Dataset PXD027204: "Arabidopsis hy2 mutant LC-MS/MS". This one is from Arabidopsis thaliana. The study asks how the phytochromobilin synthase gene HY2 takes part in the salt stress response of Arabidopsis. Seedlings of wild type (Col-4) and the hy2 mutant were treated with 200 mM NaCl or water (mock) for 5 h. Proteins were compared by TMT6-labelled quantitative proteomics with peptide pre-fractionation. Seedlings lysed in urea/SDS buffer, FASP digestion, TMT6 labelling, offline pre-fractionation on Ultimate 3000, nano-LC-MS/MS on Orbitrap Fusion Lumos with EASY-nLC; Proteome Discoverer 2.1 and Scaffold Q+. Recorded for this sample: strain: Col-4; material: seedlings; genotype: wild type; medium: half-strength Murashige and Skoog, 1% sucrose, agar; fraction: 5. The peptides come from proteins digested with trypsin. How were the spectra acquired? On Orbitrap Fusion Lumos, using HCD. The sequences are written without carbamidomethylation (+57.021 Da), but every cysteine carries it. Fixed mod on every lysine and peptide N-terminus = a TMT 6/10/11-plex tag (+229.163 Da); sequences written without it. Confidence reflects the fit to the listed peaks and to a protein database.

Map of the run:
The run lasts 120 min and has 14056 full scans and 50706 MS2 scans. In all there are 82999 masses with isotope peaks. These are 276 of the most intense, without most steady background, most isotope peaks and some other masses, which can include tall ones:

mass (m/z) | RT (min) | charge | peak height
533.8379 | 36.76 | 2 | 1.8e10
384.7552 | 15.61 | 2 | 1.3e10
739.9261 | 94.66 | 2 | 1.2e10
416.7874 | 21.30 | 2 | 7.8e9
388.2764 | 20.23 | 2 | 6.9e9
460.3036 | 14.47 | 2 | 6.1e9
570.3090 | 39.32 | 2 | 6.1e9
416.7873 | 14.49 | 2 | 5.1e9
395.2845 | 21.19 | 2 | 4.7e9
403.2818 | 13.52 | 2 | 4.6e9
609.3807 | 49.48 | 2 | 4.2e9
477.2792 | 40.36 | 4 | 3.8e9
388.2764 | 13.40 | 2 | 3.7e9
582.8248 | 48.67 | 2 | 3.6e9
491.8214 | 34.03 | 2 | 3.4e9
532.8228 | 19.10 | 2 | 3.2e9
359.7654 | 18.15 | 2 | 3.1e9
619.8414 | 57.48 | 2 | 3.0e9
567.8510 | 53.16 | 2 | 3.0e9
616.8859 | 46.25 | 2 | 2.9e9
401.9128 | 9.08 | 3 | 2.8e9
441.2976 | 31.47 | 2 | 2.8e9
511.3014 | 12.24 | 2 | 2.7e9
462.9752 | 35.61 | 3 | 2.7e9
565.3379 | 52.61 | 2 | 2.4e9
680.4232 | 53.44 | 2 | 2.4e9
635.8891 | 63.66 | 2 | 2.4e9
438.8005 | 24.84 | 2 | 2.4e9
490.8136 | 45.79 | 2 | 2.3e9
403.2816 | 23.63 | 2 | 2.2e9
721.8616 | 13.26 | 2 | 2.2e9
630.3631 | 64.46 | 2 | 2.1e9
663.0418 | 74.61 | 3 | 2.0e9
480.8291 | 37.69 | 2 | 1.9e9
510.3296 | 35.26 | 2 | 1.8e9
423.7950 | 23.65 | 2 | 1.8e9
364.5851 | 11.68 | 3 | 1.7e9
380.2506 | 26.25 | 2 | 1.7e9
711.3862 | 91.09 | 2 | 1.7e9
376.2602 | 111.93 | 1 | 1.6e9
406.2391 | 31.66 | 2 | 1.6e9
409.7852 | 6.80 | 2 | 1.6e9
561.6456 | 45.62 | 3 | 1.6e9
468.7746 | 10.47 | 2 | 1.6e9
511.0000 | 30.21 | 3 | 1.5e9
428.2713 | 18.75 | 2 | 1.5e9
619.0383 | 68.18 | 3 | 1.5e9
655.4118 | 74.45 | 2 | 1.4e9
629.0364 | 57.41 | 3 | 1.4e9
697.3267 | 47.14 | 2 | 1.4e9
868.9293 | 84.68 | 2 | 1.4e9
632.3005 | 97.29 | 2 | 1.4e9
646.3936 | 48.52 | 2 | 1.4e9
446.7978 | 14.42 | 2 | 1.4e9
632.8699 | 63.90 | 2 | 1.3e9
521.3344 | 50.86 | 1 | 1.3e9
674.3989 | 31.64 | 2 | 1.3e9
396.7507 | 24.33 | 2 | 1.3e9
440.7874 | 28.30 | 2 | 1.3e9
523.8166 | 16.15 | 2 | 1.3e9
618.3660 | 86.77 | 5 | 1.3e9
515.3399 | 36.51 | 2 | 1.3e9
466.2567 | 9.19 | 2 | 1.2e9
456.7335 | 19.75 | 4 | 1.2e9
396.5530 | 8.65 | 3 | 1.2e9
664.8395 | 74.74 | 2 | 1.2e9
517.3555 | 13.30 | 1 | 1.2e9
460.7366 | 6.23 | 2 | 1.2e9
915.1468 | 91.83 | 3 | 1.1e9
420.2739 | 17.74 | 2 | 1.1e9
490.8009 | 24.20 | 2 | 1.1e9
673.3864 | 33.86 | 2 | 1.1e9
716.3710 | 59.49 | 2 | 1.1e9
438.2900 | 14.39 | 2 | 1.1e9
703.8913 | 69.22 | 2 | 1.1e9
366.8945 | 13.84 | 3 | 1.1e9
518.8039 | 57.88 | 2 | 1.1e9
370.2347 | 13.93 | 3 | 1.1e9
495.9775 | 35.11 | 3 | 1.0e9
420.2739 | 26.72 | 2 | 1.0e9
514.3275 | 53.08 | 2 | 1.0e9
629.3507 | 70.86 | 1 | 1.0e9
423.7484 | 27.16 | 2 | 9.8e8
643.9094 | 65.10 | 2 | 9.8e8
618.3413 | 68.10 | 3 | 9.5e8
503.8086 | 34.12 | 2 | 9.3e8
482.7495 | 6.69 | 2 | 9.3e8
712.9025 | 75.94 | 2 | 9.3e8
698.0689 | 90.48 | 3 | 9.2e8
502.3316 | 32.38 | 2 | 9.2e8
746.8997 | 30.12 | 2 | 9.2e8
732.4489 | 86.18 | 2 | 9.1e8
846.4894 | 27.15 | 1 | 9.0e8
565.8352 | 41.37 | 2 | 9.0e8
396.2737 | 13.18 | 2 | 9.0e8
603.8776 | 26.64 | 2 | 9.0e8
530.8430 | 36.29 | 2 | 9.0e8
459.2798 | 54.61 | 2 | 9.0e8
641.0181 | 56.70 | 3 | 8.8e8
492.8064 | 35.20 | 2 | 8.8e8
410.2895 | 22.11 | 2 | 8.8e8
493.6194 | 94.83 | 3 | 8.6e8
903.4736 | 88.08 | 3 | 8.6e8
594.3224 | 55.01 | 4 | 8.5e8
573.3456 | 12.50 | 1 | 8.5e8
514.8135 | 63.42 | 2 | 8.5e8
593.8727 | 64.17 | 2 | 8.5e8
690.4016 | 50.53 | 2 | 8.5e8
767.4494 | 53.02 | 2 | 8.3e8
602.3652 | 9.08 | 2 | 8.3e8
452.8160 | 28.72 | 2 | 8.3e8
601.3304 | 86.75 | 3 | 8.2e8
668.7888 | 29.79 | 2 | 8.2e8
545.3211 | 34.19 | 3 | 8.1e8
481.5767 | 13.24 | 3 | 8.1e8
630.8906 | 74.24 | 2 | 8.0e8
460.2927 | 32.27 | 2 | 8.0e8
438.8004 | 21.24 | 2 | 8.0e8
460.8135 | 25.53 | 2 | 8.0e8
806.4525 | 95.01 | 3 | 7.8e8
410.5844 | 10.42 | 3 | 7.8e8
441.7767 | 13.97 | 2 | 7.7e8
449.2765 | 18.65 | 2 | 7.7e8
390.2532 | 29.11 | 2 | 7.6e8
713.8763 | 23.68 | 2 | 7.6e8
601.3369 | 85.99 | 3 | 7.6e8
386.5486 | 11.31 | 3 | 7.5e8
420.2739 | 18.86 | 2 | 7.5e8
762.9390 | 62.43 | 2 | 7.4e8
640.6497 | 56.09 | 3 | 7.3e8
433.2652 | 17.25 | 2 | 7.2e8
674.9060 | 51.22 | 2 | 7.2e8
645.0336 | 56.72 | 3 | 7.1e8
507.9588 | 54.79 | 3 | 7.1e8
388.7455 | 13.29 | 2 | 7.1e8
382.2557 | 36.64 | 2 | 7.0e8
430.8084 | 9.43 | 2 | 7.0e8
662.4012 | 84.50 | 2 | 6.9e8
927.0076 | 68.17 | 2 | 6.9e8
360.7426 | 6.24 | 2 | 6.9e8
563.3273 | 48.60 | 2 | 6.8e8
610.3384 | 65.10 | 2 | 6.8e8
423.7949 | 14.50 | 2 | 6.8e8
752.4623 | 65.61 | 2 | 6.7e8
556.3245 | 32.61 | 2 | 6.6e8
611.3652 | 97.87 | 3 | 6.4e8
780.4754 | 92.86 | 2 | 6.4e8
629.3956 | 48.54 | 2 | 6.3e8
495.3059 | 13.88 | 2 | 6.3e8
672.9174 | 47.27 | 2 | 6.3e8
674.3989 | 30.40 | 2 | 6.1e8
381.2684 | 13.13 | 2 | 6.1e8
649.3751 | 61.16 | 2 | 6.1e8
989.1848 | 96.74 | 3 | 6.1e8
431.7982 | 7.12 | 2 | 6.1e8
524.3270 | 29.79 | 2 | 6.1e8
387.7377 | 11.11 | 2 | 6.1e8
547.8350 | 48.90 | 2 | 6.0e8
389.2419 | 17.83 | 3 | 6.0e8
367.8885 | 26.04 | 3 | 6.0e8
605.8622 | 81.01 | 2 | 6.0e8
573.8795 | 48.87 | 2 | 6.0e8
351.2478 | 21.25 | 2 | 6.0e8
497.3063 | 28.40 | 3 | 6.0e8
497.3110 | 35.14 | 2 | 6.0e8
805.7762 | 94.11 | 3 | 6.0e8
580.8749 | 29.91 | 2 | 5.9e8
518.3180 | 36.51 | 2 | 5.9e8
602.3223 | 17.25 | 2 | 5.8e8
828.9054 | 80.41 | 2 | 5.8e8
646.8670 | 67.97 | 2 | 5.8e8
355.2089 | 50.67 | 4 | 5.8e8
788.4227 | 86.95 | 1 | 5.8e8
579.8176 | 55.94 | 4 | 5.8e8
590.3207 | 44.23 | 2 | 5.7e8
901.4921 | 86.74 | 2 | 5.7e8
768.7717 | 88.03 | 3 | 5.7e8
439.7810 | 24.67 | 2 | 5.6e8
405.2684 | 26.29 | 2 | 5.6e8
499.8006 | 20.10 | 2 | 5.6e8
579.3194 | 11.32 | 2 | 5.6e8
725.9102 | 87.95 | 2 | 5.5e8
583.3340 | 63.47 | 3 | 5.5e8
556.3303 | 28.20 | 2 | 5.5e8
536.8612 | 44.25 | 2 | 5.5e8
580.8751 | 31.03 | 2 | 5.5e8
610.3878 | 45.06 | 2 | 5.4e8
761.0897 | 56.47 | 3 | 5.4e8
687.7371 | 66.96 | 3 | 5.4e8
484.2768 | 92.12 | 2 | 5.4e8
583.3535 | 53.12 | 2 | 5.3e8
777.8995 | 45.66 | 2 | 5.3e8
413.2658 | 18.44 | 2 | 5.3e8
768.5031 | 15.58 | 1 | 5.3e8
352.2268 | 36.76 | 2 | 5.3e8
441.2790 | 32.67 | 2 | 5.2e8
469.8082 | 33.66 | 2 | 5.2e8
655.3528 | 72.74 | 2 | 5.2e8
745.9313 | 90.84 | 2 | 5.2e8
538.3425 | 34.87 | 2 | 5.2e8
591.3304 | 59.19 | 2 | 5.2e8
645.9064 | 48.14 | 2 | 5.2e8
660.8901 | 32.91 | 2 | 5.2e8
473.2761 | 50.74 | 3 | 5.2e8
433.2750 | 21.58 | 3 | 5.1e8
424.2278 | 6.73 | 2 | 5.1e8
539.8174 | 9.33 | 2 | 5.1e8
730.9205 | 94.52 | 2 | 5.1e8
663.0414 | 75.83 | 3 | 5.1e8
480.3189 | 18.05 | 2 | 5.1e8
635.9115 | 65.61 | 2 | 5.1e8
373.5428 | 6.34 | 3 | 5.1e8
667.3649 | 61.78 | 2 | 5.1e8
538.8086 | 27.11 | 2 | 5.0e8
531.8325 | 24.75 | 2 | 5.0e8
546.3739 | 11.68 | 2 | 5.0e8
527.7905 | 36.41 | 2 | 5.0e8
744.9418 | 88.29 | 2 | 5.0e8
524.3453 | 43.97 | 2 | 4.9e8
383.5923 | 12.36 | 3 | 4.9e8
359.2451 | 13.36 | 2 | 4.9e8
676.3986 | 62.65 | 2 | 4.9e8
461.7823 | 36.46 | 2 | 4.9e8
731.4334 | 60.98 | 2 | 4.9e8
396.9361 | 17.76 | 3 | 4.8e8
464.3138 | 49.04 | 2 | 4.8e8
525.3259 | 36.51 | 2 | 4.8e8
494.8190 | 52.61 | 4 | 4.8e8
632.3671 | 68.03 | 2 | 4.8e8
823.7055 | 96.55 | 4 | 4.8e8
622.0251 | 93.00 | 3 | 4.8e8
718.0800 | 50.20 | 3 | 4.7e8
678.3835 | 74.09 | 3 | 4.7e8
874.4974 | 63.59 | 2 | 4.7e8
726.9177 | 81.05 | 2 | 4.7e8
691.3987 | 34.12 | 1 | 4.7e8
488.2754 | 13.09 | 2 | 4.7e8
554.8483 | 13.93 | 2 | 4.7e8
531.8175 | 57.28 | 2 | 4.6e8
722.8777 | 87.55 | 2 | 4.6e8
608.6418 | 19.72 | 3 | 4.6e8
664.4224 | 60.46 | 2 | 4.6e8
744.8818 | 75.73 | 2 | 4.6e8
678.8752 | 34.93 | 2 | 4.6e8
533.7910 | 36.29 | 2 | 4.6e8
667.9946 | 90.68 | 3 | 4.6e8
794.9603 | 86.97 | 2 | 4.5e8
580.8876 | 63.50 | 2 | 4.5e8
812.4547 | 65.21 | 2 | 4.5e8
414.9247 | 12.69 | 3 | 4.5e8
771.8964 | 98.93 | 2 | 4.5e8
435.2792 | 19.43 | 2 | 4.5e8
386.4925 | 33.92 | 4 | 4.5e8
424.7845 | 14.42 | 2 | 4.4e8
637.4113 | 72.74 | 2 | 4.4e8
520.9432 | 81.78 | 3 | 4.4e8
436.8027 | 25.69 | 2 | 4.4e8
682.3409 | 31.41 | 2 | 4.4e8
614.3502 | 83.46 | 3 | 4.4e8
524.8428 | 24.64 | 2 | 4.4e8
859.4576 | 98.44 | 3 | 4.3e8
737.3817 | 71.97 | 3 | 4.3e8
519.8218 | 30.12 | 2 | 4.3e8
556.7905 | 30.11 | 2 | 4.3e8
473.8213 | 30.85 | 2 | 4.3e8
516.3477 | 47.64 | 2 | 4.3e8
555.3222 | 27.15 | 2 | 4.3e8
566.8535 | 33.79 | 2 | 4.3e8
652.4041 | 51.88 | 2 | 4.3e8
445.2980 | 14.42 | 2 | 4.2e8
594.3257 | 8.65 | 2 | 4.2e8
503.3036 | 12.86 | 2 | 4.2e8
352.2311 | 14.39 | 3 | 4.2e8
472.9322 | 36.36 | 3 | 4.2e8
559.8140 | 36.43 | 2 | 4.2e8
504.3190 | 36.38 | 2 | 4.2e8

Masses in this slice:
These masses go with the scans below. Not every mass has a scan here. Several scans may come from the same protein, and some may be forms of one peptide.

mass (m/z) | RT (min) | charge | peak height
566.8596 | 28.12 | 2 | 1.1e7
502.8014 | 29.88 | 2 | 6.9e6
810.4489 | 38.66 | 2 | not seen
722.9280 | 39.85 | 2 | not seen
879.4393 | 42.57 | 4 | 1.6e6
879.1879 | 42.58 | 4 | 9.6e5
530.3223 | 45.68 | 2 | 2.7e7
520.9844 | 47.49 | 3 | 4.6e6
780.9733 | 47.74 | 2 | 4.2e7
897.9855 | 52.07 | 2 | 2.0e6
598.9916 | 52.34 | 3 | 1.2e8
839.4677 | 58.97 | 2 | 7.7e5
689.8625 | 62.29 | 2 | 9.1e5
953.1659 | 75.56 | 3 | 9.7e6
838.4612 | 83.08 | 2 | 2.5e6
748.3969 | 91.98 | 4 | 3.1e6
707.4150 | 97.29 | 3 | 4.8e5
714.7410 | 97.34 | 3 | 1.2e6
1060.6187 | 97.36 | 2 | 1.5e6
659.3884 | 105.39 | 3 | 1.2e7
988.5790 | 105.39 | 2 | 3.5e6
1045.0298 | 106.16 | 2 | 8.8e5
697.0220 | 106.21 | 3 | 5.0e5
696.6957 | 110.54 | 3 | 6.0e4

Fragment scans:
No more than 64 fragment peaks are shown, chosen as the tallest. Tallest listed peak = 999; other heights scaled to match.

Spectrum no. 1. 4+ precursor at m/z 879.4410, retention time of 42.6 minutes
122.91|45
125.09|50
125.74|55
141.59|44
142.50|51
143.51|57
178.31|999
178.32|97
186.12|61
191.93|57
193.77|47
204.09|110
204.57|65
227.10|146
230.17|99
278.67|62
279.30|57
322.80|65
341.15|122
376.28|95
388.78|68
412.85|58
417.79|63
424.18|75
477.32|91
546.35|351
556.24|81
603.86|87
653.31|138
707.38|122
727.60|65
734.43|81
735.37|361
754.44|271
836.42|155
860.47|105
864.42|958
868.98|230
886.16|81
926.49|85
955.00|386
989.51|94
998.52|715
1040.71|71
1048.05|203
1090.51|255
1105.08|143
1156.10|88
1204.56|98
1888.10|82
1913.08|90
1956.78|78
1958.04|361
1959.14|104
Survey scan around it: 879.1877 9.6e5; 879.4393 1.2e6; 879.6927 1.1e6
ID: TSSTEEPENTNVSGDNDSTLDKQETK at M+1 0.99
Fragment annotation: {"227.10": "int. EP", "230.17": "whole tag", "341.15": "int. PEN", "376.28": "y1+", "477.32": "y2+", "546.35": "y5++", "556.24": "int. PENTN", "603.86": "y6++", "707.38": "a5+", "734.43": "y4+", "735.37": "b5+", "754.44": "y9++", "836.42": "a6+", "860.47": "y11-NH3++", "864.42": "b6+", "868.98": "y11++", "926.49": "y12++", "955.00": "y13++", "989.51": "y14-H2O++", "998.52": "y14++", "1048.05": "y15++", "1090.51": "b8+", "1105.08": "y16++", "1204.56": "b9+"}

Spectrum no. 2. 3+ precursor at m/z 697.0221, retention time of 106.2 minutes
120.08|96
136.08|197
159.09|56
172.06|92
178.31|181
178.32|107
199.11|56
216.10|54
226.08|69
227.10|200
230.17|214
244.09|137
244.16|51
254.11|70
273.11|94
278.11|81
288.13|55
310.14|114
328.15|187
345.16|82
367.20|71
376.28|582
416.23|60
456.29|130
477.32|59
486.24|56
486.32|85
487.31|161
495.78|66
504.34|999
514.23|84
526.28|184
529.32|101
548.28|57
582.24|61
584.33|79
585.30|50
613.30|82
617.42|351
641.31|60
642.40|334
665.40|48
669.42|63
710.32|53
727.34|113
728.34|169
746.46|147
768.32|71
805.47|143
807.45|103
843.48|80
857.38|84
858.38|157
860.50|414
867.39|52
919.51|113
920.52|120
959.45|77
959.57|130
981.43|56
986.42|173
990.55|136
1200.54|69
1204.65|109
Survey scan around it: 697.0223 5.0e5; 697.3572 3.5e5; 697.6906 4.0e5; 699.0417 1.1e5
ID: ADLLYNAIEESN(deam)GFFR 0.99
Fragment annotation: {"120.08": "immonium F", "136.08": "immonium Y", "230.17": "whole tag", "416.23": "b2+", "526.28": "y4+", "529.32": "b3+", "641.31": "y5+", "642.40": "b4+", "710.32": "y6-H2O+", "728.34": "y6+", "805.47": "b5+", "857.38": "y7+", "919.51": "b6+", "920.52": "b6+ 13C", "986.42": "y8+", "990.55": "b7+"}

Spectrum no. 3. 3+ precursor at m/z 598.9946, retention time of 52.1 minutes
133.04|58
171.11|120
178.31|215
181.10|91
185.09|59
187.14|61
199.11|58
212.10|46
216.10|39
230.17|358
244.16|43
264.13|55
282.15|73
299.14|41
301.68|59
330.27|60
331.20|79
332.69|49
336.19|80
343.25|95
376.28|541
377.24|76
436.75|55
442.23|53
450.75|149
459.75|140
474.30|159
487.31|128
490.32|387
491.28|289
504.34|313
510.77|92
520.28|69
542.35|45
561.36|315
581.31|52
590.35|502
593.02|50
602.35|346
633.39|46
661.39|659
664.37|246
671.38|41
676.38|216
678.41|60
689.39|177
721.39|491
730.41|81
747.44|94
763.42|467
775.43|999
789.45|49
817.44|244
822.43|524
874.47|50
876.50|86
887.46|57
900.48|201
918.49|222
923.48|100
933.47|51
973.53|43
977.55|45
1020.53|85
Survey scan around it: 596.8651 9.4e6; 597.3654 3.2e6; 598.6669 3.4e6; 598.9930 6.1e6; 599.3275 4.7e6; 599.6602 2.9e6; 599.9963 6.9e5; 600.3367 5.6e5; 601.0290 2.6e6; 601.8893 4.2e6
ID: FNVANPTTGCQK 0.99
Fragment annotation: {"133.04": "immonium C(cam)", "171.11": "int. VA", "181.10": "int. PT-H2O", "199.11": "int. PT", "212.10": "int. NP", "230.17": "whole tag", "244.16": "y2-NH3++", "332.69": "y3++", "376.28": "y1+", "377.24": "b1+", "487.31": "y2-NH3+", "491.28": "b2+", "504.34": "y2+", "510.77": "y7++", "590.35": "b3+", "633.39": "a4+", "661.39": "b4+", "664.37": "y3+", "721.39": "y4+", "747.44": "a5+", "775.43": "b5+", "822.43": "y5+", "923.48": "y6+", "973.53": "b7+", "1020.53": "y7+"}
Probable second peptide in the scan: IMQSQTLSDANK, 3+, precursor 598.67. Ions: b2+ 474.30, y2+ 490.32, y3+ 561.36, b3+ 602.35, y4+ 676.38, b4+ 689.39, y5+ 763.42, b5+ 817.44, y6+ 876.50, b6+ 918.49, y7+ 977.55

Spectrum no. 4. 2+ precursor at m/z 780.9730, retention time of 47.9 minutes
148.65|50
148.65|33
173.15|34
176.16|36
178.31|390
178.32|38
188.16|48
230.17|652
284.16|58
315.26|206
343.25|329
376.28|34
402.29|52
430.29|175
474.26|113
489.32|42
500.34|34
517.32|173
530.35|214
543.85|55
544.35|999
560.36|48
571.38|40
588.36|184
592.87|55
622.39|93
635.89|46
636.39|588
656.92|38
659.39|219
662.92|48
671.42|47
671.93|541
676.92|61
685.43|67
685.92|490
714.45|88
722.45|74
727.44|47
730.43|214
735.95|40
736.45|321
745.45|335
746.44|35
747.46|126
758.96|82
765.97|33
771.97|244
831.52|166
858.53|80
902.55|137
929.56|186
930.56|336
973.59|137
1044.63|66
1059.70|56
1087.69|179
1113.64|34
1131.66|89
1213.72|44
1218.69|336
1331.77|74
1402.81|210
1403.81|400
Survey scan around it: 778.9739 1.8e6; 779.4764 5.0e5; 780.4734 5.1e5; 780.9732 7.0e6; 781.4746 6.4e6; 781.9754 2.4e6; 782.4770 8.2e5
ID: LSSAAAKPSVTA 0.99
Fragment annotation: {"230.17": "whole tag", "284.16": "int. PSV", "315.26": "a1+", "343.25": "b1+", "402.29": "a2+", "430.29": "b2+", "474.26": "y5+", "489.32": "a3+", "500.34": "int. AAK", "517.32": "b3+", "544.35": "b7++", "560.36": "a4+", "571.38": "int. AAAK", "588.36": "b4+", "592.87": "b8++", "636.39": "b9++", "659.39": "b5+", "676.92": "b10-H2O++", "685.92": "b10++", "727.44": "b11-H2O++", "730.43": "b6+", "736.45": "b11++", "771.97": "parent-H2O++", "831.52": "y6+", "902.55": "y7+", "973.59": "y8+", "1044.63": "y9+", "1059.70": "a7+", "1087.69": "b7+", "1113.64": "y10-H2O+", "1131.66": "y10+", "1218.69": "y11+"}

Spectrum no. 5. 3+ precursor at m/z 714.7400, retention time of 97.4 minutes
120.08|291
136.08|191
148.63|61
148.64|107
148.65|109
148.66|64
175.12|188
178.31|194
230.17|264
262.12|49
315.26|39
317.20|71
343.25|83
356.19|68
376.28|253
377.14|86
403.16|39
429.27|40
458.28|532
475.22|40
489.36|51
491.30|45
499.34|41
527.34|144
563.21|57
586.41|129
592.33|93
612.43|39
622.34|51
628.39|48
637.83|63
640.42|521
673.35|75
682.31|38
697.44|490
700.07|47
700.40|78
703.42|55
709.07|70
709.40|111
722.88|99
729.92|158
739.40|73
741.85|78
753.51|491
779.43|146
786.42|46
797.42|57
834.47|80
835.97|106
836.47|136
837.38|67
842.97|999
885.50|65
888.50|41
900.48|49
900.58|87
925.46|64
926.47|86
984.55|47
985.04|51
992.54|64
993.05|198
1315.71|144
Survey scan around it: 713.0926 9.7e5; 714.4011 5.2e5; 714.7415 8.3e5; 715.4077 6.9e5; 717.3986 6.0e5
ID: no confident match

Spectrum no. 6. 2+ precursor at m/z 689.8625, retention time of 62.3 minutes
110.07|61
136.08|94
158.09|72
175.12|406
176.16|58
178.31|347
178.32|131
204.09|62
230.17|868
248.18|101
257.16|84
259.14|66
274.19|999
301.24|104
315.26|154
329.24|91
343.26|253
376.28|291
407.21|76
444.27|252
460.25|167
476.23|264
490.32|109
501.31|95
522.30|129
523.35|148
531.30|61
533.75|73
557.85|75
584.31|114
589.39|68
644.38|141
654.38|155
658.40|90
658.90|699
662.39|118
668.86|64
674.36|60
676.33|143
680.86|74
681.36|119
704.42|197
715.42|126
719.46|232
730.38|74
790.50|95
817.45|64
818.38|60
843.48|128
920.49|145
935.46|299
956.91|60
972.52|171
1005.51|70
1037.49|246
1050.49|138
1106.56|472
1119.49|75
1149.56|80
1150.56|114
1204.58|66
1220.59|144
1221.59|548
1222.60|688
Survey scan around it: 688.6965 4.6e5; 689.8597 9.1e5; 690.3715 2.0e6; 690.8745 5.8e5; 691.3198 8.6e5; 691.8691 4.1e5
ID: VDSLAQEMTR 0.99
Fragment annotation: {"158.09": "y1-NH3+", "175.12": "y1+", "230.17": "whole tag", "259.14": "y2-NH3+", "301.24": "a1+", "329.24": "b1+", "407.21": "y3+", "444.27": "b2+", "531.30": "b3+", "644.38": "b4+", "680.86": "parent-H2O++", "681.36": "parent-H2O++ 13C", "715.42": "b5+", "843.48": "b6+", "935.46": "y8+", "972.52": "b7+", "1050.49": "y9+"}
Probable second peptide in the scan: IFVDTDADVR, 2+, precursor 690.37. Ions: y2+ 274.19, y4+ 460.25, b2+ 490.32, b3+ 589.39, y6+ 676.33, b4+ 704.42, b6+ 920.49, y9+ 1037.49, b8+ 1106.56

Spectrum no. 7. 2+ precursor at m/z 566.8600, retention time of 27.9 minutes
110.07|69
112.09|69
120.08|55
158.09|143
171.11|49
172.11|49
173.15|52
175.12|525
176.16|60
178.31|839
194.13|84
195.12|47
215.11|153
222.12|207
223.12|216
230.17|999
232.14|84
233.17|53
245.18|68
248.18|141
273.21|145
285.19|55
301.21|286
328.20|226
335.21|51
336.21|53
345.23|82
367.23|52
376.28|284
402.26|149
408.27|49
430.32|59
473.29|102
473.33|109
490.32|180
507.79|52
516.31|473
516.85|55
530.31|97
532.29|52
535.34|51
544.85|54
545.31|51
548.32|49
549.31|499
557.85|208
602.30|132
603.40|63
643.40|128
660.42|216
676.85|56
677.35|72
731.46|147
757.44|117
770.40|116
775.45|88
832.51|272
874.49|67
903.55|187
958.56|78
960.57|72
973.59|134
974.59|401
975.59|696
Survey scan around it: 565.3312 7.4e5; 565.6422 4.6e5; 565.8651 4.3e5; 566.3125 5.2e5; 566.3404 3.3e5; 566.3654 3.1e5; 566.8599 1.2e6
ID: ATAGLNK 0.99
Fragment annotation: {"230.17": "whole tag", "273.21": "a1+", "301.21": "b1+", "376.28": "y1+", "402.26": "b2+", "473.29": "b3+", "490.32": "y2+", "530.31": "b4+", "557.85": "parent-H2O++", "603.40": "y3+", "643.40": "b5+", "660.42": "y4+", "731.46": "y5+", "757.44": "b6+", "832.51": "y6+"}

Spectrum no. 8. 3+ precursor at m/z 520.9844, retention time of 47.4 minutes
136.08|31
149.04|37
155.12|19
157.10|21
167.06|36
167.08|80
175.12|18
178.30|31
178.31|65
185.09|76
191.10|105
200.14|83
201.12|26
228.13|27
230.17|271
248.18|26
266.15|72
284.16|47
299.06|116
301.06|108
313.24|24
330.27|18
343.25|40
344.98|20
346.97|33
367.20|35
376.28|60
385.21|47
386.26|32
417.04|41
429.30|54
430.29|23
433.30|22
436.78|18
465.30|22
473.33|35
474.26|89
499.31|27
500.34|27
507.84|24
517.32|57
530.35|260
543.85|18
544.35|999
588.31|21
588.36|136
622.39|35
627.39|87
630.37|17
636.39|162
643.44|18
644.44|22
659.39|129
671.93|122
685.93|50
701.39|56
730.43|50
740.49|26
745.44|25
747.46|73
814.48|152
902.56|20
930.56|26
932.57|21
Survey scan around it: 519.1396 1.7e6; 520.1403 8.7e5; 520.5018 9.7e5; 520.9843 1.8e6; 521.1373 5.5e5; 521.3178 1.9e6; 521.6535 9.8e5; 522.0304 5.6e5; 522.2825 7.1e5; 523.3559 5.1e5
The same neutral mass as scan 4, in a different charge state and at about the same time. The peaks in common include that scan's b4+, b5+, b6+, b7++, b9++, b10++, y5+ and y7+.
ID: LSSAAAKPSVTA 0.99
Fragment annotation: {"157.10": "int. PS-CO", "167.08": "int. PS-H2O", "185.09": "int. PS", "191.10": "y2+", "201.12": "int. VT", "230.17": "whole tag", "266.15": "int. PSV-H2O", "284.16": "int. PSV", "343.25": "b1+", "385.21": "int. PSVT", "429.30": "int. AK", "430.29": "b2+", "474.26": "y5+", "499.31": "b3-H2O+", "500.34": "int. AAK", "517.32": "b3+", "544.35": "b7++", "588.36": "b4+", "627.39": "b9-H2O++", "636.39": "b9++", "659.39": "b5+", "685.93": "b10++", "730.43": "b6+", "902.56": "y7+"}

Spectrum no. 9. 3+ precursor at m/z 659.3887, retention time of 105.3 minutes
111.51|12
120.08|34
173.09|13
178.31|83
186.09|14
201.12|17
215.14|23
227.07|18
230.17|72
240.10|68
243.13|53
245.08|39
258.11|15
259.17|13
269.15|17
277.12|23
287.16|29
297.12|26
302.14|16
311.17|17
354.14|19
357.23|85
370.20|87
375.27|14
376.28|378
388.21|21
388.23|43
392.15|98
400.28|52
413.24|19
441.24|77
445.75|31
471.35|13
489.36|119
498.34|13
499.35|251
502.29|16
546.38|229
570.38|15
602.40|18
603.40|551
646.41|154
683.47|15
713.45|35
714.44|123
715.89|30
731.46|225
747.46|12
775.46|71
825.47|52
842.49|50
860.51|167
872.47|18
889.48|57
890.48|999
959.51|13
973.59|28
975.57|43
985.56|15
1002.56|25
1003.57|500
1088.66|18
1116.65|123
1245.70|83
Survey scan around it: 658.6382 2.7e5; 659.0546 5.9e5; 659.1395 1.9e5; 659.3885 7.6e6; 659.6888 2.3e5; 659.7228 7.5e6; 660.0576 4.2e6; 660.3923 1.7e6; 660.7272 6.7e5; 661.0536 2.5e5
ID: GLVFEDLLEQGGLK 0.99
Fragment annotation: {"120.08": "immonium F", "186.09": "int. QG", "215.14": "int. LE-CO", "227.07": "int. ED-H2O", "230.17": "whole tag", "240.10": "int. EQ-H2O", "243.13": "int. LE", "245.08": "int. ED", "258.11": "int. EQ", "277.12": "int. FE", "376.28": "y1+", "392.15": "int. FED", "400.28": "b2+", "471.35": "a3+", "489.36": "y2+", "499.35": "b3+", "546.38": "y3+", "603.40": "y4+", "646.41": "b4+", "714.44": "y5-NH3+", "731.46": "y5+", "747.46": "a5+", "775.46": "b5+", "842.49": "y6-H2O+", "860.51": "y6+", "872.47": "b6-H2O+", "890.48": "b6+", "973.59": "y7+", "975.57": "a7+", "985.56": "b7-H2O+", "1003.57": "b7+", "1088.66": "a8+", "1116.65": "b8+", "1245.70": "b9+"}

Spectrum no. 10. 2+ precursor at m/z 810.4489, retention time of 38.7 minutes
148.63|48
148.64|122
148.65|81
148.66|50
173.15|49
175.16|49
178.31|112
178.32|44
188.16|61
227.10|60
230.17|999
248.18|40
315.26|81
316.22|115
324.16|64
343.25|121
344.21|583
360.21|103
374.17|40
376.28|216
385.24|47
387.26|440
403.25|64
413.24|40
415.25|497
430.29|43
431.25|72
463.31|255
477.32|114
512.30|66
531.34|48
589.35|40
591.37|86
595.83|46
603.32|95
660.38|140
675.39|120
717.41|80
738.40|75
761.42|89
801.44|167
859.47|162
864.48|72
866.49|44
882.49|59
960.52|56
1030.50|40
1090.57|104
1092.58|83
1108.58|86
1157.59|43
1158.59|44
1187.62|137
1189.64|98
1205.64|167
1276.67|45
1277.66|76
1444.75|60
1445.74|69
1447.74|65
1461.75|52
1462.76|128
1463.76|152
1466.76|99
ID: LSTETPSPDSK 0.99
Fragment annotation: {"230.17": "whole tag", "315.26": "a1+", "343.25": "b1+", "376.28": "y1+", "430.29": "b2+", "463.31": "y2+", "531.34": "b3+", "660.38": "b4+", "675.39": "y4+", "761.42": "b5+", "801.44": "parent-H2O++", "859.47": "y6+", "960.52": "y7+", "1157.59": "b9+", "1158.59": "b9+ 13C"}

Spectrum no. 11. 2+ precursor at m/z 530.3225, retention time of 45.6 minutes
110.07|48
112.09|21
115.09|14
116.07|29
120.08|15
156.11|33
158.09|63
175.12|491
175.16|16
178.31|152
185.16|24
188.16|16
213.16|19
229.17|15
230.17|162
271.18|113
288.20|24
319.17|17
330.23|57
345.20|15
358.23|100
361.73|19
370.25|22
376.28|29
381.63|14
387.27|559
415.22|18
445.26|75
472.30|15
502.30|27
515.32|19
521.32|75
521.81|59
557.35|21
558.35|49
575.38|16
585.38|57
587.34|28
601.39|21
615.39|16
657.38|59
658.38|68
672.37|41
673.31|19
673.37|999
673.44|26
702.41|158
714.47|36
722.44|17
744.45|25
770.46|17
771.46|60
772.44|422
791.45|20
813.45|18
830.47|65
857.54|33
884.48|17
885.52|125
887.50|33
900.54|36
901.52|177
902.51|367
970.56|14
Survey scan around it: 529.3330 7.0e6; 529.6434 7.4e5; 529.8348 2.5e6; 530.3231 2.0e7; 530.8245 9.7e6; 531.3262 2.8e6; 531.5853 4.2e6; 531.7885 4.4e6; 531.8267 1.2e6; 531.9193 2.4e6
ID: QSLDVLR 0.99
Fragment annotation: {"112.09": "immonium R-NH3", "158.09": "y1-NH3+", "175.12": "y1+", "185.16": "int. VL-CO", "213.16": "int. VL", "230.17": "whole tag", "271.18": "y2-NH3+", "288.20": "y2+", "330.23": "a1+", "358.23": "b1+", "370.25": "y3-NH3+", "387.27": "y3+", "415.22": "int. SLDV", "445.26": "b2+", "502.30": "y4+", "521.32": "parent-H2O++", "521.81": "parent-NH3++", "558.35": "b3+", "615.39": "y5+", "673.37": "b4+", "702.41": "y6+", "744.45": "a5+", "772.44": "b5+", "857.54": "a6+", "885.52": "b6+"}

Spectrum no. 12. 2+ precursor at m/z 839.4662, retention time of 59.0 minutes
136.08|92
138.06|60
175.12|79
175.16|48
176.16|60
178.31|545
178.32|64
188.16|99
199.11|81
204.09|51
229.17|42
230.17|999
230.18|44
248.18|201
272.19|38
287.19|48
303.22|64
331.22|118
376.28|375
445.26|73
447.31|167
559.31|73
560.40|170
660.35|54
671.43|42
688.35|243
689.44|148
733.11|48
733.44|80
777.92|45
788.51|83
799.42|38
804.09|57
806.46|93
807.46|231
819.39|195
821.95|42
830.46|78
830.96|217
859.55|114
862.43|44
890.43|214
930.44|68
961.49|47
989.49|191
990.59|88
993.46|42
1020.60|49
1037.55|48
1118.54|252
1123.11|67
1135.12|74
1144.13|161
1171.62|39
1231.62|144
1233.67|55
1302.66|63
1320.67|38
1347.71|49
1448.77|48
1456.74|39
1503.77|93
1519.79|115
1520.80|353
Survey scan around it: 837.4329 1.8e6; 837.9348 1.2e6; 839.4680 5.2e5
ID: TNNEMAVELAK 0.99
Fragment annotation: {"230.17": "whole tag", "303.22": "a1+", "331.22": "b1+", "376.28": "y1+", "445.26": "b2+", "447.31": "y2+", "559.31": "b3+", "560.40": "y3+", "660.35": "a4+", "671.43": "y4-H2O+", "688.35": "b4+", "689.44": "y4+", "788.51": "y5+", "819.39": "b5+", "830.46": "parent-H2O++", "830.96": "parent-NH3++", "859.55": "y6+", "862.43": "a6+", "890.43": "b6+", "989.49": "b7+", "990.59": "y7+", "1118.54": "b8+", "1231.62": "b9+", "1233.67": "y9+", "1302.66": "b10+", "1347.71": "y10+"}

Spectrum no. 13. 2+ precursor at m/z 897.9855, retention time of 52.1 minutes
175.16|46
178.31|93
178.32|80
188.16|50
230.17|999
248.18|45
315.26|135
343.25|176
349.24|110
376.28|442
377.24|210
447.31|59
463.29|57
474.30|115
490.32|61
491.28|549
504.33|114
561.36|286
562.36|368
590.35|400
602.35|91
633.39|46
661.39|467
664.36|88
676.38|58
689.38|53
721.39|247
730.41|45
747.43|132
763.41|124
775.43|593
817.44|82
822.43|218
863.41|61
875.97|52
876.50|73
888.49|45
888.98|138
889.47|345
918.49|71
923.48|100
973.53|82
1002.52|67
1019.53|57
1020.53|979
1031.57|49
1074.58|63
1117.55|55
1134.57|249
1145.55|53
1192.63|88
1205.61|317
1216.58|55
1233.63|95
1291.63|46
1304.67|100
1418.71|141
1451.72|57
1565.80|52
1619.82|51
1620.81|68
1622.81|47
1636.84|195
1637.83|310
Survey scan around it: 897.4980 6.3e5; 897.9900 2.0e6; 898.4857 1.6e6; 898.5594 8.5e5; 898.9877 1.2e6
The same neutral mass as scan 3, at another charge and at about the same time. Shared peaks include scan 3's b7+, y1+, y2+, y3+, y4+, y5+, y6+ and y7+.
ID: FNVANPTTGCQK 0.99
Fragment annotation: {"230.17": "whole tag", "349.24": "a1+", "376.28": "y1+", "377.24": "b1+", "463.29": "a2+", "491.28": "b2+", "504.33": "y2+", "562.36": "a3+", "590.35": "b3+", "633.39": "a4+", "661.39": "b4+", "664.36": "y3+", "721.39": "y4+", "747.43": "a5+", "775.43": "b5+", "822.43": "y5+", "888.98": "parent-H2O++", "889.47": "parent-NH3++", "923.48": "y6+", "973.53": "b7+", "1002.52": "y7-H2O+", "1020.53": "y7+", "1074.58": "b8+", "1117.55": "y8-NH3+", "1134.57": "y8+", "1205.61": "y9+", "1291.63": "b10+", "1304.67": "y10+", "1418.71": "y11+"}
Probable second peptide in the scan: IMQSQTLSDANK, 2+, precursor 897.50. Ions: b2+ 474.30, y2+ 490.32, y3+ 561.36, b3+ 602.35, y4+ 676.38, b4+ 689.38, y5+ 763.41, b5+ 817.44, y6+ 876.50, b6+ 918.49, y9+ 1192.63, b9+ 1233.63

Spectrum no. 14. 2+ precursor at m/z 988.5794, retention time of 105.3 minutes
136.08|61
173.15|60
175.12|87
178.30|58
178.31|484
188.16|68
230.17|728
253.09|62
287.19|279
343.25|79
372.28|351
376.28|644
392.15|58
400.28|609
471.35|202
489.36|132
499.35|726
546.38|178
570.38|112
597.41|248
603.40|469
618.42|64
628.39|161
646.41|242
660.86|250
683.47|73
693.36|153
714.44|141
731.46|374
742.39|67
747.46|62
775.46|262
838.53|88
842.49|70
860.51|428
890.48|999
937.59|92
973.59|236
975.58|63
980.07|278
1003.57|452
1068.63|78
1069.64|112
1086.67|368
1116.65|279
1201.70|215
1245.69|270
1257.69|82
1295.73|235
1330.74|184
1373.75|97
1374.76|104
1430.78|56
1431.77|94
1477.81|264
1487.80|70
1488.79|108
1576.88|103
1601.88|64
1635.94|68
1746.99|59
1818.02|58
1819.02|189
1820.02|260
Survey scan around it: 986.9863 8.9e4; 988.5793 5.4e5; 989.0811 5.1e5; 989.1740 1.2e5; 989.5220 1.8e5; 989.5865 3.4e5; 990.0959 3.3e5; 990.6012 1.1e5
Same neutral mass as scan 9, at another charge and at about the same time. Recurring here: that scan's b9+, y1+, y2+, y3+, y4+, y5+, y6+ and y7+.
ID: GLVFEDLLEQGGLK 0.99
Fragment annotation: {"230.17": "whole tag", "287.19": "b1+", "372.28": "a2+", "376.28": "y1+", "392.15": "int. FED", "400.28": "b2+", "471.35": "a3+", "489.36": "y2+", "499.35": "b3+", "546.38": "y3+", "603.40": "y4+", "618.42": "a4+", "646.41": "b4+", "714.44": "y5-NH3+", "731.46": "y5+", "747.46": "a5+", "775.46": "b5+", "842.49": "y6-H2O+", "860.51": "y6+", "890.48": "b6+", "973.59": "y7+", "975.58": "a7+", "980.07": "parent-NH3++", "1003.57": "b7+", "1069.64": "y8-NH3+", "1086.67": "y8+", "1116.65": "b8+", "1201.70": "y9+", "1245.69": "b9+", "1330.74": "y10+", "1373.75": "b10+", "1374.76": "b10+ 13C", "1430.78": "b11+", "1431.77": "b11+ 13C", "1477.81": "y11+", "1487.80": "b12+", "1488.79": "b12+ 13C", "1576.88": "y12+"}

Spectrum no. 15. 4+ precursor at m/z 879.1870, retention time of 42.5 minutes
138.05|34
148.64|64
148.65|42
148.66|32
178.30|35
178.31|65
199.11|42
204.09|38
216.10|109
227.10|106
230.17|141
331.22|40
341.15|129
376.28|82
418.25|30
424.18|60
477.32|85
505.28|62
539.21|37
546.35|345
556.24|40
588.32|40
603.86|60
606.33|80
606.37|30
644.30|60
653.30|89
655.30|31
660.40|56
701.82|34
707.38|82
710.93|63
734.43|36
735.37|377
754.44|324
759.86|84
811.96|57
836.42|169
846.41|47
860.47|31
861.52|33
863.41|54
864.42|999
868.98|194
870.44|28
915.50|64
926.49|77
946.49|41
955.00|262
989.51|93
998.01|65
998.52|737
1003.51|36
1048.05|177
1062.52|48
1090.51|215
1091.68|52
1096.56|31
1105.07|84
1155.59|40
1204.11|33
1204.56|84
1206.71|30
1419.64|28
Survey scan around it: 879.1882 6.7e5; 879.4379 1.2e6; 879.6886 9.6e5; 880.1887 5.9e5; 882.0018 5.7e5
ID: TSSTEEPENTNVSGDNDSTLDKQETK 0.99
Fragment annotation: {"199.11": "int. EP-CO", "216.10": "int. NT", "227.10": "int. EP", "230.17": "whole tag", "331.22": "b1+", "341.15": "int. PEN", "376.28": "y1+", "418.25": "b2+", "477.32": "y2+", "505.28": "b3+", "546.35": "y5++", "556.24": "int. PENTN", "588.32": "b4-H2O+", "603.86": "y6++", "606.33": "b4+", "606.37": "y3+", "655.30": "int. PENTNV", "660.40": "y7++", "707.38": "a5+", "710.93": "y8++", "734.43": "y4+", "735.37": "b5+", "754.44": "y9++", "811.96": "y10++", "836.42": "a6+", "846.41": "b6-H2O+", "860.47": "y11-NH3++", "864.42": "b6+", "868.98": "y11++", "926.49": "y12++", "946.49": "y13-NH3++", "955.00": "y13++", "989.51": "y14-H2O++", "998.52": "y14++", "1048.05": "y15++", "1062.52": "a8+", "1090.51": "b8+", "1091.68": "y5+", "1096.56": "y16-NH3++", "1105.07": "y16++", "1155.59": "y17++", "1204.11": "y18-NH3++", "1204.56": "b9+", "1206.71": "y6+", "1419.64": "b11+"}

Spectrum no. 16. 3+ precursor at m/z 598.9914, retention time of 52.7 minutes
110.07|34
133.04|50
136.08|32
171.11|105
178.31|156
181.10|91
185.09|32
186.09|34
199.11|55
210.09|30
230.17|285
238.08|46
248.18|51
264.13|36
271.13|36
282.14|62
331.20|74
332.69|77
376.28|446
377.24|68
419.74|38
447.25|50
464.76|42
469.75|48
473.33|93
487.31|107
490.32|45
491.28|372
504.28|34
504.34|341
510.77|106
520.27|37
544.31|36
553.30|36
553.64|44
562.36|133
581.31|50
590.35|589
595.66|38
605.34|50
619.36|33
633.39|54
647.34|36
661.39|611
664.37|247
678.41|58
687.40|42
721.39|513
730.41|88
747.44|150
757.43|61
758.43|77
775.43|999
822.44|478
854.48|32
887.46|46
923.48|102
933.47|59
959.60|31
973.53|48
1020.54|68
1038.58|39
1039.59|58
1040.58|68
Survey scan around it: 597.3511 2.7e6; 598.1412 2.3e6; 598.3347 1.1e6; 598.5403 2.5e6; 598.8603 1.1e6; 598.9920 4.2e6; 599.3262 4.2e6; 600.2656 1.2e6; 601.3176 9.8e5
Same neutral mass as scan 13, at another charge. Recurring here: that scan's b7+, y1+, y2+, y3+, y4+, y5+, y6+ and y7+.
ID: FNVANPTTGCQK 0.99
Fragment annotation: {"133.04": "immonium C(cam)", "171.11": "int. VA", "181.10": "int. PT-H2O", "186.09": "int. AN", "199.11": "int. PT", "230.17": "whole tag", "332.69": "y3++", "376.28": "y1+", "377.24": "b1+", "487.31": "y2-NH3+", "491.28": "b2+", "504.34": "y2+", "510.77": "y7++", "562.36": "a3+", "590.35": "b3+", "633.39": "a4+", "647.34": "y3-NH3+", "661.39": "b4+", "664.37": "y3+", "721.39": "y4+", "747.44": "a5+", "775.43": "b5+", "822.44": "y5+", "854.48": "b6-H2O+", "923.48": "y6+", "973.53": "b7+", "1020.54": "y7+"}

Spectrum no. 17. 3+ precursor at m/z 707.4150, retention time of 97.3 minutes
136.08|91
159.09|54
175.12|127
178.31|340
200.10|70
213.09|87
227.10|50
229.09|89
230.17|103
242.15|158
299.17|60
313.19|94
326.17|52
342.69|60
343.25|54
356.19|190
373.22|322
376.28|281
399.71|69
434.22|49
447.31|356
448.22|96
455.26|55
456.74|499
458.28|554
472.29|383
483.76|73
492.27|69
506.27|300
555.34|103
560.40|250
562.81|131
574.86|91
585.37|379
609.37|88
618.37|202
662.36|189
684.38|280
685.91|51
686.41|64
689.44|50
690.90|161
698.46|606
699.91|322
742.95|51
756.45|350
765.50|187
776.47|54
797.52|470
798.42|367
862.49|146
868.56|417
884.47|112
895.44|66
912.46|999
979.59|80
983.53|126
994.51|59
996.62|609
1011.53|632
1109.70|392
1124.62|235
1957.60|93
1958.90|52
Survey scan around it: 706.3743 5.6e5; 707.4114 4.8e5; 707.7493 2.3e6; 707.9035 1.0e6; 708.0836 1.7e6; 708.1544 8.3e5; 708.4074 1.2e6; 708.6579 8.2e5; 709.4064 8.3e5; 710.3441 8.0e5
ID: IDPENNVIQAVILVPTR 0.99
Fragment annotation: {"175.12": "y1+", "200.10": "int. QA", "213.09": "int. DP", "227.10": "int. PE", "229.09": "int. NN", "230.17": "whole tag", "242.15": "int. IQ", "299.17": "int. QAV", "313.19": "int. IQA", "343.25": "b1+", "356.19": "y3-NH3+", "373.22": "y3+", "455.26": "y4-NH3+", "458.28": "b2+", "472.29": "y4+", "555.34": "b3+", "585.37": "y5+", "684.38": "b4+", "698.46": "y6+", "797.52": "y7+", "798.42": "b5+", "868.56": "y8+", "884.47": "a6+", "895.44": "b6-NH3+", "912.46": "b6+", "979.59": "y9-NH3+", "983.53": "a7+", "994.51": "b7-NH3+", "996.62": "y9+", "1011.53": "b7+", "1109.70": "y10+", "1124.62": "b8+"}

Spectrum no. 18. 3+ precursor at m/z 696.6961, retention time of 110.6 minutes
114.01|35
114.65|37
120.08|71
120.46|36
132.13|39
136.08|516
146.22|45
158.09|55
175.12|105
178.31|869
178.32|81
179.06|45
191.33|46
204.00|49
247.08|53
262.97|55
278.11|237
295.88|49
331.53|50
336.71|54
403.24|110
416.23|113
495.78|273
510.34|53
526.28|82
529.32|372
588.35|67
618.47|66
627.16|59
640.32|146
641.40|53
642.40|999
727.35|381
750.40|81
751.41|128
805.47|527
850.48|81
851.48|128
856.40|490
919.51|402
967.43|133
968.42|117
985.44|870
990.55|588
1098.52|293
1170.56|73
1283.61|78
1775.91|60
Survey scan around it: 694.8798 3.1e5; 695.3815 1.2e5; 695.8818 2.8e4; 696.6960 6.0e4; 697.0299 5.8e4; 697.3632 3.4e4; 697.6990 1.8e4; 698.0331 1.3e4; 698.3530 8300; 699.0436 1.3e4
Against scan 2, this peptide measures about 0.98 Da lighter. Shared peaks include scan 2's b2+, b3+, b4+, b5+, b6+, b7+ and y4+. Shifted by that mass: scan 2's y5+ to 640.32, y6+ to 727.35, y7+ to 856.40, y8+ to 985.44.
ID: ADLLYNAIEESNGFFR 0.99
Fragment annotation: {"120.08": "immonium F", "136.08": "immonium Y", "158.09": "y1-NH3+", "175.12": "y1+", "278.11": "int. YN", "416.23": "b2+", "526.28": "y4+", "529.32": "b3+", "640.32": "y5+", "642.40": "b4+", "727.35": "y6+", "805.47": "b5+", "856.40": "y7+", "919.51": "b6+", "967.43": "y8-H2O+", "968.42": "y8-NH3+", "985.44": "y8+", "990.55": "b7+", "1098.52": "y9+", "1283.61": "y11+"}

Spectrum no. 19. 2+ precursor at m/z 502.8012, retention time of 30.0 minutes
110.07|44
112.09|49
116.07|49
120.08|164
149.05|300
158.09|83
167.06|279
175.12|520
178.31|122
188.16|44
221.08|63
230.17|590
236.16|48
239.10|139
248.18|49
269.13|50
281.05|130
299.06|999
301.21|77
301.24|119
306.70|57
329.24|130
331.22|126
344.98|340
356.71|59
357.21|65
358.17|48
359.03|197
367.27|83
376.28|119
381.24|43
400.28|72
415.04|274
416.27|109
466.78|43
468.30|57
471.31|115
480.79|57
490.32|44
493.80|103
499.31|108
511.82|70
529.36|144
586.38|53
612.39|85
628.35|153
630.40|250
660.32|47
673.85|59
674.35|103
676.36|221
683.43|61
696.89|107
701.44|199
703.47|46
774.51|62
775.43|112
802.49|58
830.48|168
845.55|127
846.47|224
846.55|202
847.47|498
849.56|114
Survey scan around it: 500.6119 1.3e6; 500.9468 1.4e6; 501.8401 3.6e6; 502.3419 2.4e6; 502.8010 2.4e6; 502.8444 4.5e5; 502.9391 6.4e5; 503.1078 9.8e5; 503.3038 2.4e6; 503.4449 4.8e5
ID: VSLTAER 0.99
Fragment annotation: {"112.09": "immonium R-NH3", "158.09": "y1-NH3+", "175.12": "y1+", "230.17": "whole tag", "301.24": "a1+", "329.24": "b1+", "358.17": "y3-NH3+", "416.27": "b2+", "493.80": "parent-H2O++", "529.36": "b3+", "612.39": "b4-H2O+", "630.40": "b4+", "676.36": "y6+", "683.43": "b5-H2O+", "701.44": "b5+", "802.49": "a6+", "830.48": "b6+"}

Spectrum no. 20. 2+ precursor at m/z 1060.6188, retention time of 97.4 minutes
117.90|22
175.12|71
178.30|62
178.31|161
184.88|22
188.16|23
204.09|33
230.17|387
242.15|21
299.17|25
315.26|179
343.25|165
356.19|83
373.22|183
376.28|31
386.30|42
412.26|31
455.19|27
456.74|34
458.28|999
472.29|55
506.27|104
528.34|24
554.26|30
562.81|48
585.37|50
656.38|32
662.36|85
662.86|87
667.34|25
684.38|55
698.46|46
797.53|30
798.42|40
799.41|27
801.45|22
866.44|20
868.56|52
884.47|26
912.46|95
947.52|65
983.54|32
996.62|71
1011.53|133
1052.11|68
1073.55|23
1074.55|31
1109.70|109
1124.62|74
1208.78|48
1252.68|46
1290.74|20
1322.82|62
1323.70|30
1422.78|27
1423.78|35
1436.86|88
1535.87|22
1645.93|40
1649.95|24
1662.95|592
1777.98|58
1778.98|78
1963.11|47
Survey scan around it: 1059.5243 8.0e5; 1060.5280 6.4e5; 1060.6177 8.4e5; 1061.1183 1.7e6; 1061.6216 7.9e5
The same neutral mass as scan 17, at another charge and at about the same time. The peaks in common include scan 17's y3+, y4+, y5+, y6+, y7+, y8+, y9+ and y10+.
ID: IDPENNVIQAVILVPTR 0.99
Fragment annotation: {"175.12": "y1+", "230.17": "whole tag", "242.15": "int. IQ", "299.17": "int. QAV", "315.26": "a1+", "343.25": "b1+", "356.19": "y3-NH3+", "373.22": "y3+", "412.26": "int. VIQA", "455.19": "int. PENN", "458.28": "b2+", "472.29": "y4+", "554.26": "int. PENNV", "585.37": "y5+", "656.38": "a4+", "667.34": "int. PENNVI", "684.38": "b4+", "698.46": "y6+", "797.53": "y7+", "798.42": "b5+", "868.56": "y8+", "884.47": "a6+", "912.46": "b6+", "983.54": "a7+", "996.62": "y9+", "1011.53": "b7+", "1052.11": "parent-NH3++", "1109.70": "y10+", "1124.62": "b8+", "1208.78": "y11+", "1252.68": "b9+", "1322.82": "y12+", "1422.78": "b11+", "1423.78": "b11+ 13C", "1436.86": "y13+", "1535.87": "b12+", "1645.93": "y15-NH3+", "1662.95": "y15+", "1777.98": "y16+", "1778.98": "y16+ 13C"}

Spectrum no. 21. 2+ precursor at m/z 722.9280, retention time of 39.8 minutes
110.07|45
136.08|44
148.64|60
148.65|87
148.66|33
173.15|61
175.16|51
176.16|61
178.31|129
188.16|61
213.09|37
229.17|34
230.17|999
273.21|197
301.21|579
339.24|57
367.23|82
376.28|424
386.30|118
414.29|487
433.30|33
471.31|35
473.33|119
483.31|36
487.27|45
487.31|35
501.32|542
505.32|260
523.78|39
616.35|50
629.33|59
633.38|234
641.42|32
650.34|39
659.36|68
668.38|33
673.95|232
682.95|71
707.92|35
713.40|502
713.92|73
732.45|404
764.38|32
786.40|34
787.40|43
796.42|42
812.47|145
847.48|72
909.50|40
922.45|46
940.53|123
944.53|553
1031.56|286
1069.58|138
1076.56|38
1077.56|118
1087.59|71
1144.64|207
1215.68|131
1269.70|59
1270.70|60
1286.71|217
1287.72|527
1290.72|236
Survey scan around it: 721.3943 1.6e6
ID: ALSPDVQEK 0.99
Fragment annotation: {"213.09": "int. PD", "230.17": "whole tag", "273.21": "a1+", "301.21": "b1+", "376.28": "y1+", "386.30": "a2+", "414.29": "b2+", "473.33": "a3+", "483.31": "b3-H2O+", "487.31": "y2-H2O+", "501.32": "b3+", "505.32": "y2+", "616.35": "y3-NH3+", "633.38": "y3+", "713.40": "b5+", "713.92": "parent-H2O++", "732.45": "y4+", "812.47": "b6+", "847.48": "y5+", "940.53": "b7+", "944.53": "y6+", "1031.56": "y7+", "1069.58": "b8+", "1144.64": "y8+"}

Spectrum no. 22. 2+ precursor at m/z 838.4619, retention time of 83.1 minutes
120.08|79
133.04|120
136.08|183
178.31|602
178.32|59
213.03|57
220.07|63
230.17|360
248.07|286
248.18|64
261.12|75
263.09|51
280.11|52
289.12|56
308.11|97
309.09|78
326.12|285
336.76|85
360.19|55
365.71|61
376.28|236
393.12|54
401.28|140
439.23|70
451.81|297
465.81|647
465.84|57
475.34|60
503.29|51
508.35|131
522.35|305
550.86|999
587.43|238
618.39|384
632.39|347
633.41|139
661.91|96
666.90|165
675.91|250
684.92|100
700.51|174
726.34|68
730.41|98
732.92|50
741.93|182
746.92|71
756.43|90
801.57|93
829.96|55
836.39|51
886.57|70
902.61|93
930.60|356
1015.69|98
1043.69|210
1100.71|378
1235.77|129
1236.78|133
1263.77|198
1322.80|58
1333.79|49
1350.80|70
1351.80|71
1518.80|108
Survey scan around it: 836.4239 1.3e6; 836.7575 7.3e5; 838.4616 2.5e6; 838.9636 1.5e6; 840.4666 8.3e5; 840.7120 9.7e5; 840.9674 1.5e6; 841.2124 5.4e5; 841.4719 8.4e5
ID: KITELGYSCF 0.99
Fragment annotation: {"120.08": "immonium F", "133.04": "immonium C(cam)", "136.08": "immonium Y", "220.07": "int. SC-CO", "230.17": "whole tag", "248.07": "int. SC", "308.11": "y2-H2O+", "326.12": "y2+", "522.35": "b5++", "550.86": "b6++", "587.43": "b1+", "632.39": "b7++", "666.90": "b8-H2O++", "675.91": "b8++", "700.51": "b2+", "746.92": "b9-H2O++", "801.57": "b3+", "902.61": "a4+", "930.60": "b4+", "1015.69": "a5+", "1043.69": "b5+", "1100.71": "b6+", "1235.77": "a7+", "1236.78": "a7+ 13C", "1263.77": "b7+", "1322.80": "a8+", "1350.80": "b8+", "1351.80": "b8+ 13C"}

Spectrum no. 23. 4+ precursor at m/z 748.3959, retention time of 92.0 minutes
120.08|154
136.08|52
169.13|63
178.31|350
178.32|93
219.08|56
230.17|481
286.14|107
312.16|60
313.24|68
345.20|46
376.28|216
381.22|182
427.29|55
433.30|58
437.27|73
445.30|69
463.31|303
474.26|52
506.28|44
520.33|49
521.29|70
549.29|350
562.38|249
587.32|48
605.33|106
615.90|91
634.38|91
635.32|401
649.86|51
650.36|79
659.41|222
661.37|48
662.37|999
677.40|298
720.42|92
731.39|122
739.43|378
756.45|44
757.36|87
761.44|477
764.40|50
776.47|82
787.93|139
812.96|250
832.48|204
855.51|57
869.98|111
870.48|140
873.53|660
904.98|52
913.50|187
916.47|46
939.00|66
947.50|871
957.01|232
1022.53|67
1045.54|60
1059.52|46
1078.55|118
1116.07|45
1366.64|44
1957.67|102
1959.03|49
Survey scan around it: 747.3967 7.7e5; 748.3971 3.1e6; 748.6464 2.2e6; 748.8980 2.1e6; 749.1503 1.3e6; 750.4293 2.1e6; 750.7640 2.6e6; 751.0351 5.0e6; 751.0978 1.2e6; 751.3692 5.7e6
ID: N(deam)GFLVADMSSNFCSKPVDVSK 0.99
Fragment annotation: {"120.08": "immonium F", "219.08": "int. MS", "230.17": "whole tag", "286.14": "int. VAD", "312.16": "int. PVD", "345.20": "b1+", "376.28": "y1+", "437.27": "y6++", "445.30": "y2-H2O+", "463.31": "y2+", "521.29": "a3+", "549.29": "b3+", "562.38": "y3+", "587.32": "int. CSK-H2O", "605.33": "int. CSK", "615.90": "y7++", "634.38": "a4+", "659.41": "y8++", "662.37": "b4+", "677.40": "y4+", "739.43": "y9++", "761.44": "b5+", "776.47": "y5+", "812.96": "y10++", "832.48": "b6+", "855.51": "y6-H2O+", "869.98": "y11++", "870.48": "y11++ 13C", "873.53": "y6+", "904.98": "y12-NH3++", "913.50": "y12++", "947.50": "b7+", "957.01": "y13++", "1022.53": "y14++", "1059.52": "b15++", "1078.55": "b8+"}

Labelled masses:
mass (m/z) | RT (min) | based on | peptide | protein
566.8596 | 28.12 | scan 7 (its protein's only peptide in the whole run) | ATAGLNK | PIN4 (rests on one peptide)
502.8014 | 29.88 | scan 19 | VSLTAER | MES14
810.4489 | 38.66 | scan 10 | LSTETPSPDSK | At3g27700
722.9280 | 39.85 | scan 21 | ALSPDVQEK | MES14 (or a close relative)
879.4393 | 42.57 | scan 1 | TSSTEEPENTNVSGDNDSTLDKQETK at M+1 | At3g27700
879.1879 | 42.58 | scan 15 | TSSTEEPENTNVSGDNDSTLDKQETK | At3g27700
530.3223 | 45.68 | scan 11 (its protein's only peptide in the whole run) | QSLDVLR | LIP1 (rests on one peptide)
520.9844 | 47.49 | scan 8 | LSSAAAKPSVTA | RPS6A
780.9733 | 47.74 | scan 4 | LSSAAAKPSVTA | RPS6A
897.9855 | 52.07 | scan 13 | FNVANPTTGCQK | RPS6A (or a close relative)
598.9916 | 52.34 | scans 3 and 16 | FNVANPTTGCQK | RPS6A (or a close relative)
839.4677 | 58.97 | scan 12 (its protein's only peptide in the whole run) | TNNEMAVELAK | PGL2 (rests on one peptide)
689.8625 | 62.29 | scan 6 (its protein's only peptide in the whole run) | VDSLAQEMTR | SMC2-1 (rests on one peptide)
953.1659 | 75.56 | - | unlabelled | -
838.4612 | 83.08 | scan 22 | KITELGYSCF | RH6 (or a close relative)
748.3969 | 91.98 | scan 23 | N(deam)GFLVADMSSNFCSKPVDVSK | PSAT1
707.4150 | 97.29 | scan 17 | IDPENNVIQAVILVPTR | RH6
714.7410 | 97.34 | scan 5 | unlabelled | -
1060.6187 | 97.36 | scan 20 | IDPENNVIQAVILVPTR | RH6
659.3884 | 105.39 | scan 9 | GLVFEDLLEQGGLK | PSAT1
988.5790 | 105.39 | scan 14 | GLVFEDLLEQGGLK | PSAT1
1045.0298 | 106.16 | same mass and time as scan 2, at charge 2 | ADLLYNAIEESN(deam)GFFR | PSAT1
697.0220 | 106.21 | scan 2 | ADLLYNAIEESN(deam)GFFR | PSAT1
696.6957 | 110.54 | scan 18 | ADLLYNAIEESNGFFR | PSAT1

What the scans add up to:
- Scans 1, 10 and 15: 2 peptides of Zinc finger CCCH domain-containing protein 41 (At3g27700, Q9LVX1). These scans cover residues 679-689 and 847-872 of its 908 residues.
- Scans 2, 9, 14, 18 and 23: 3 peptides of Phosphoserine aminotransferase 1, chloroplastic (PSAT1, Q96255). These scans cover residues 235-255, 317-330 and 340-355 of its 430 residues.
- Scans 3, 4, 8, 13 and 16: 2 peptides of Small ribosomal subunit protein eS6z (RPS6A, O48549). These scans cover residues 3-14 and 239-250 of its 250 residues. 1 of the peptides could also come from a close relative.
- Scans 17, 20 and 22: 2 peptides of DEAD-box ATP-dependent RNA helicase 6 (RH6, Q94BV4). These scans cover residues 216-232 and 410-419 of its 528 residues. 1 of the peptides could also come from a close relative.
- Scans 19 and 21: 2 peptides of Putative methylesterase 14, chloroplastic (MES14, Q9FVW3). These scans cover residues 279-285 and 301-309 of its 348 residues. 1 of the peptides could also come from a close relative.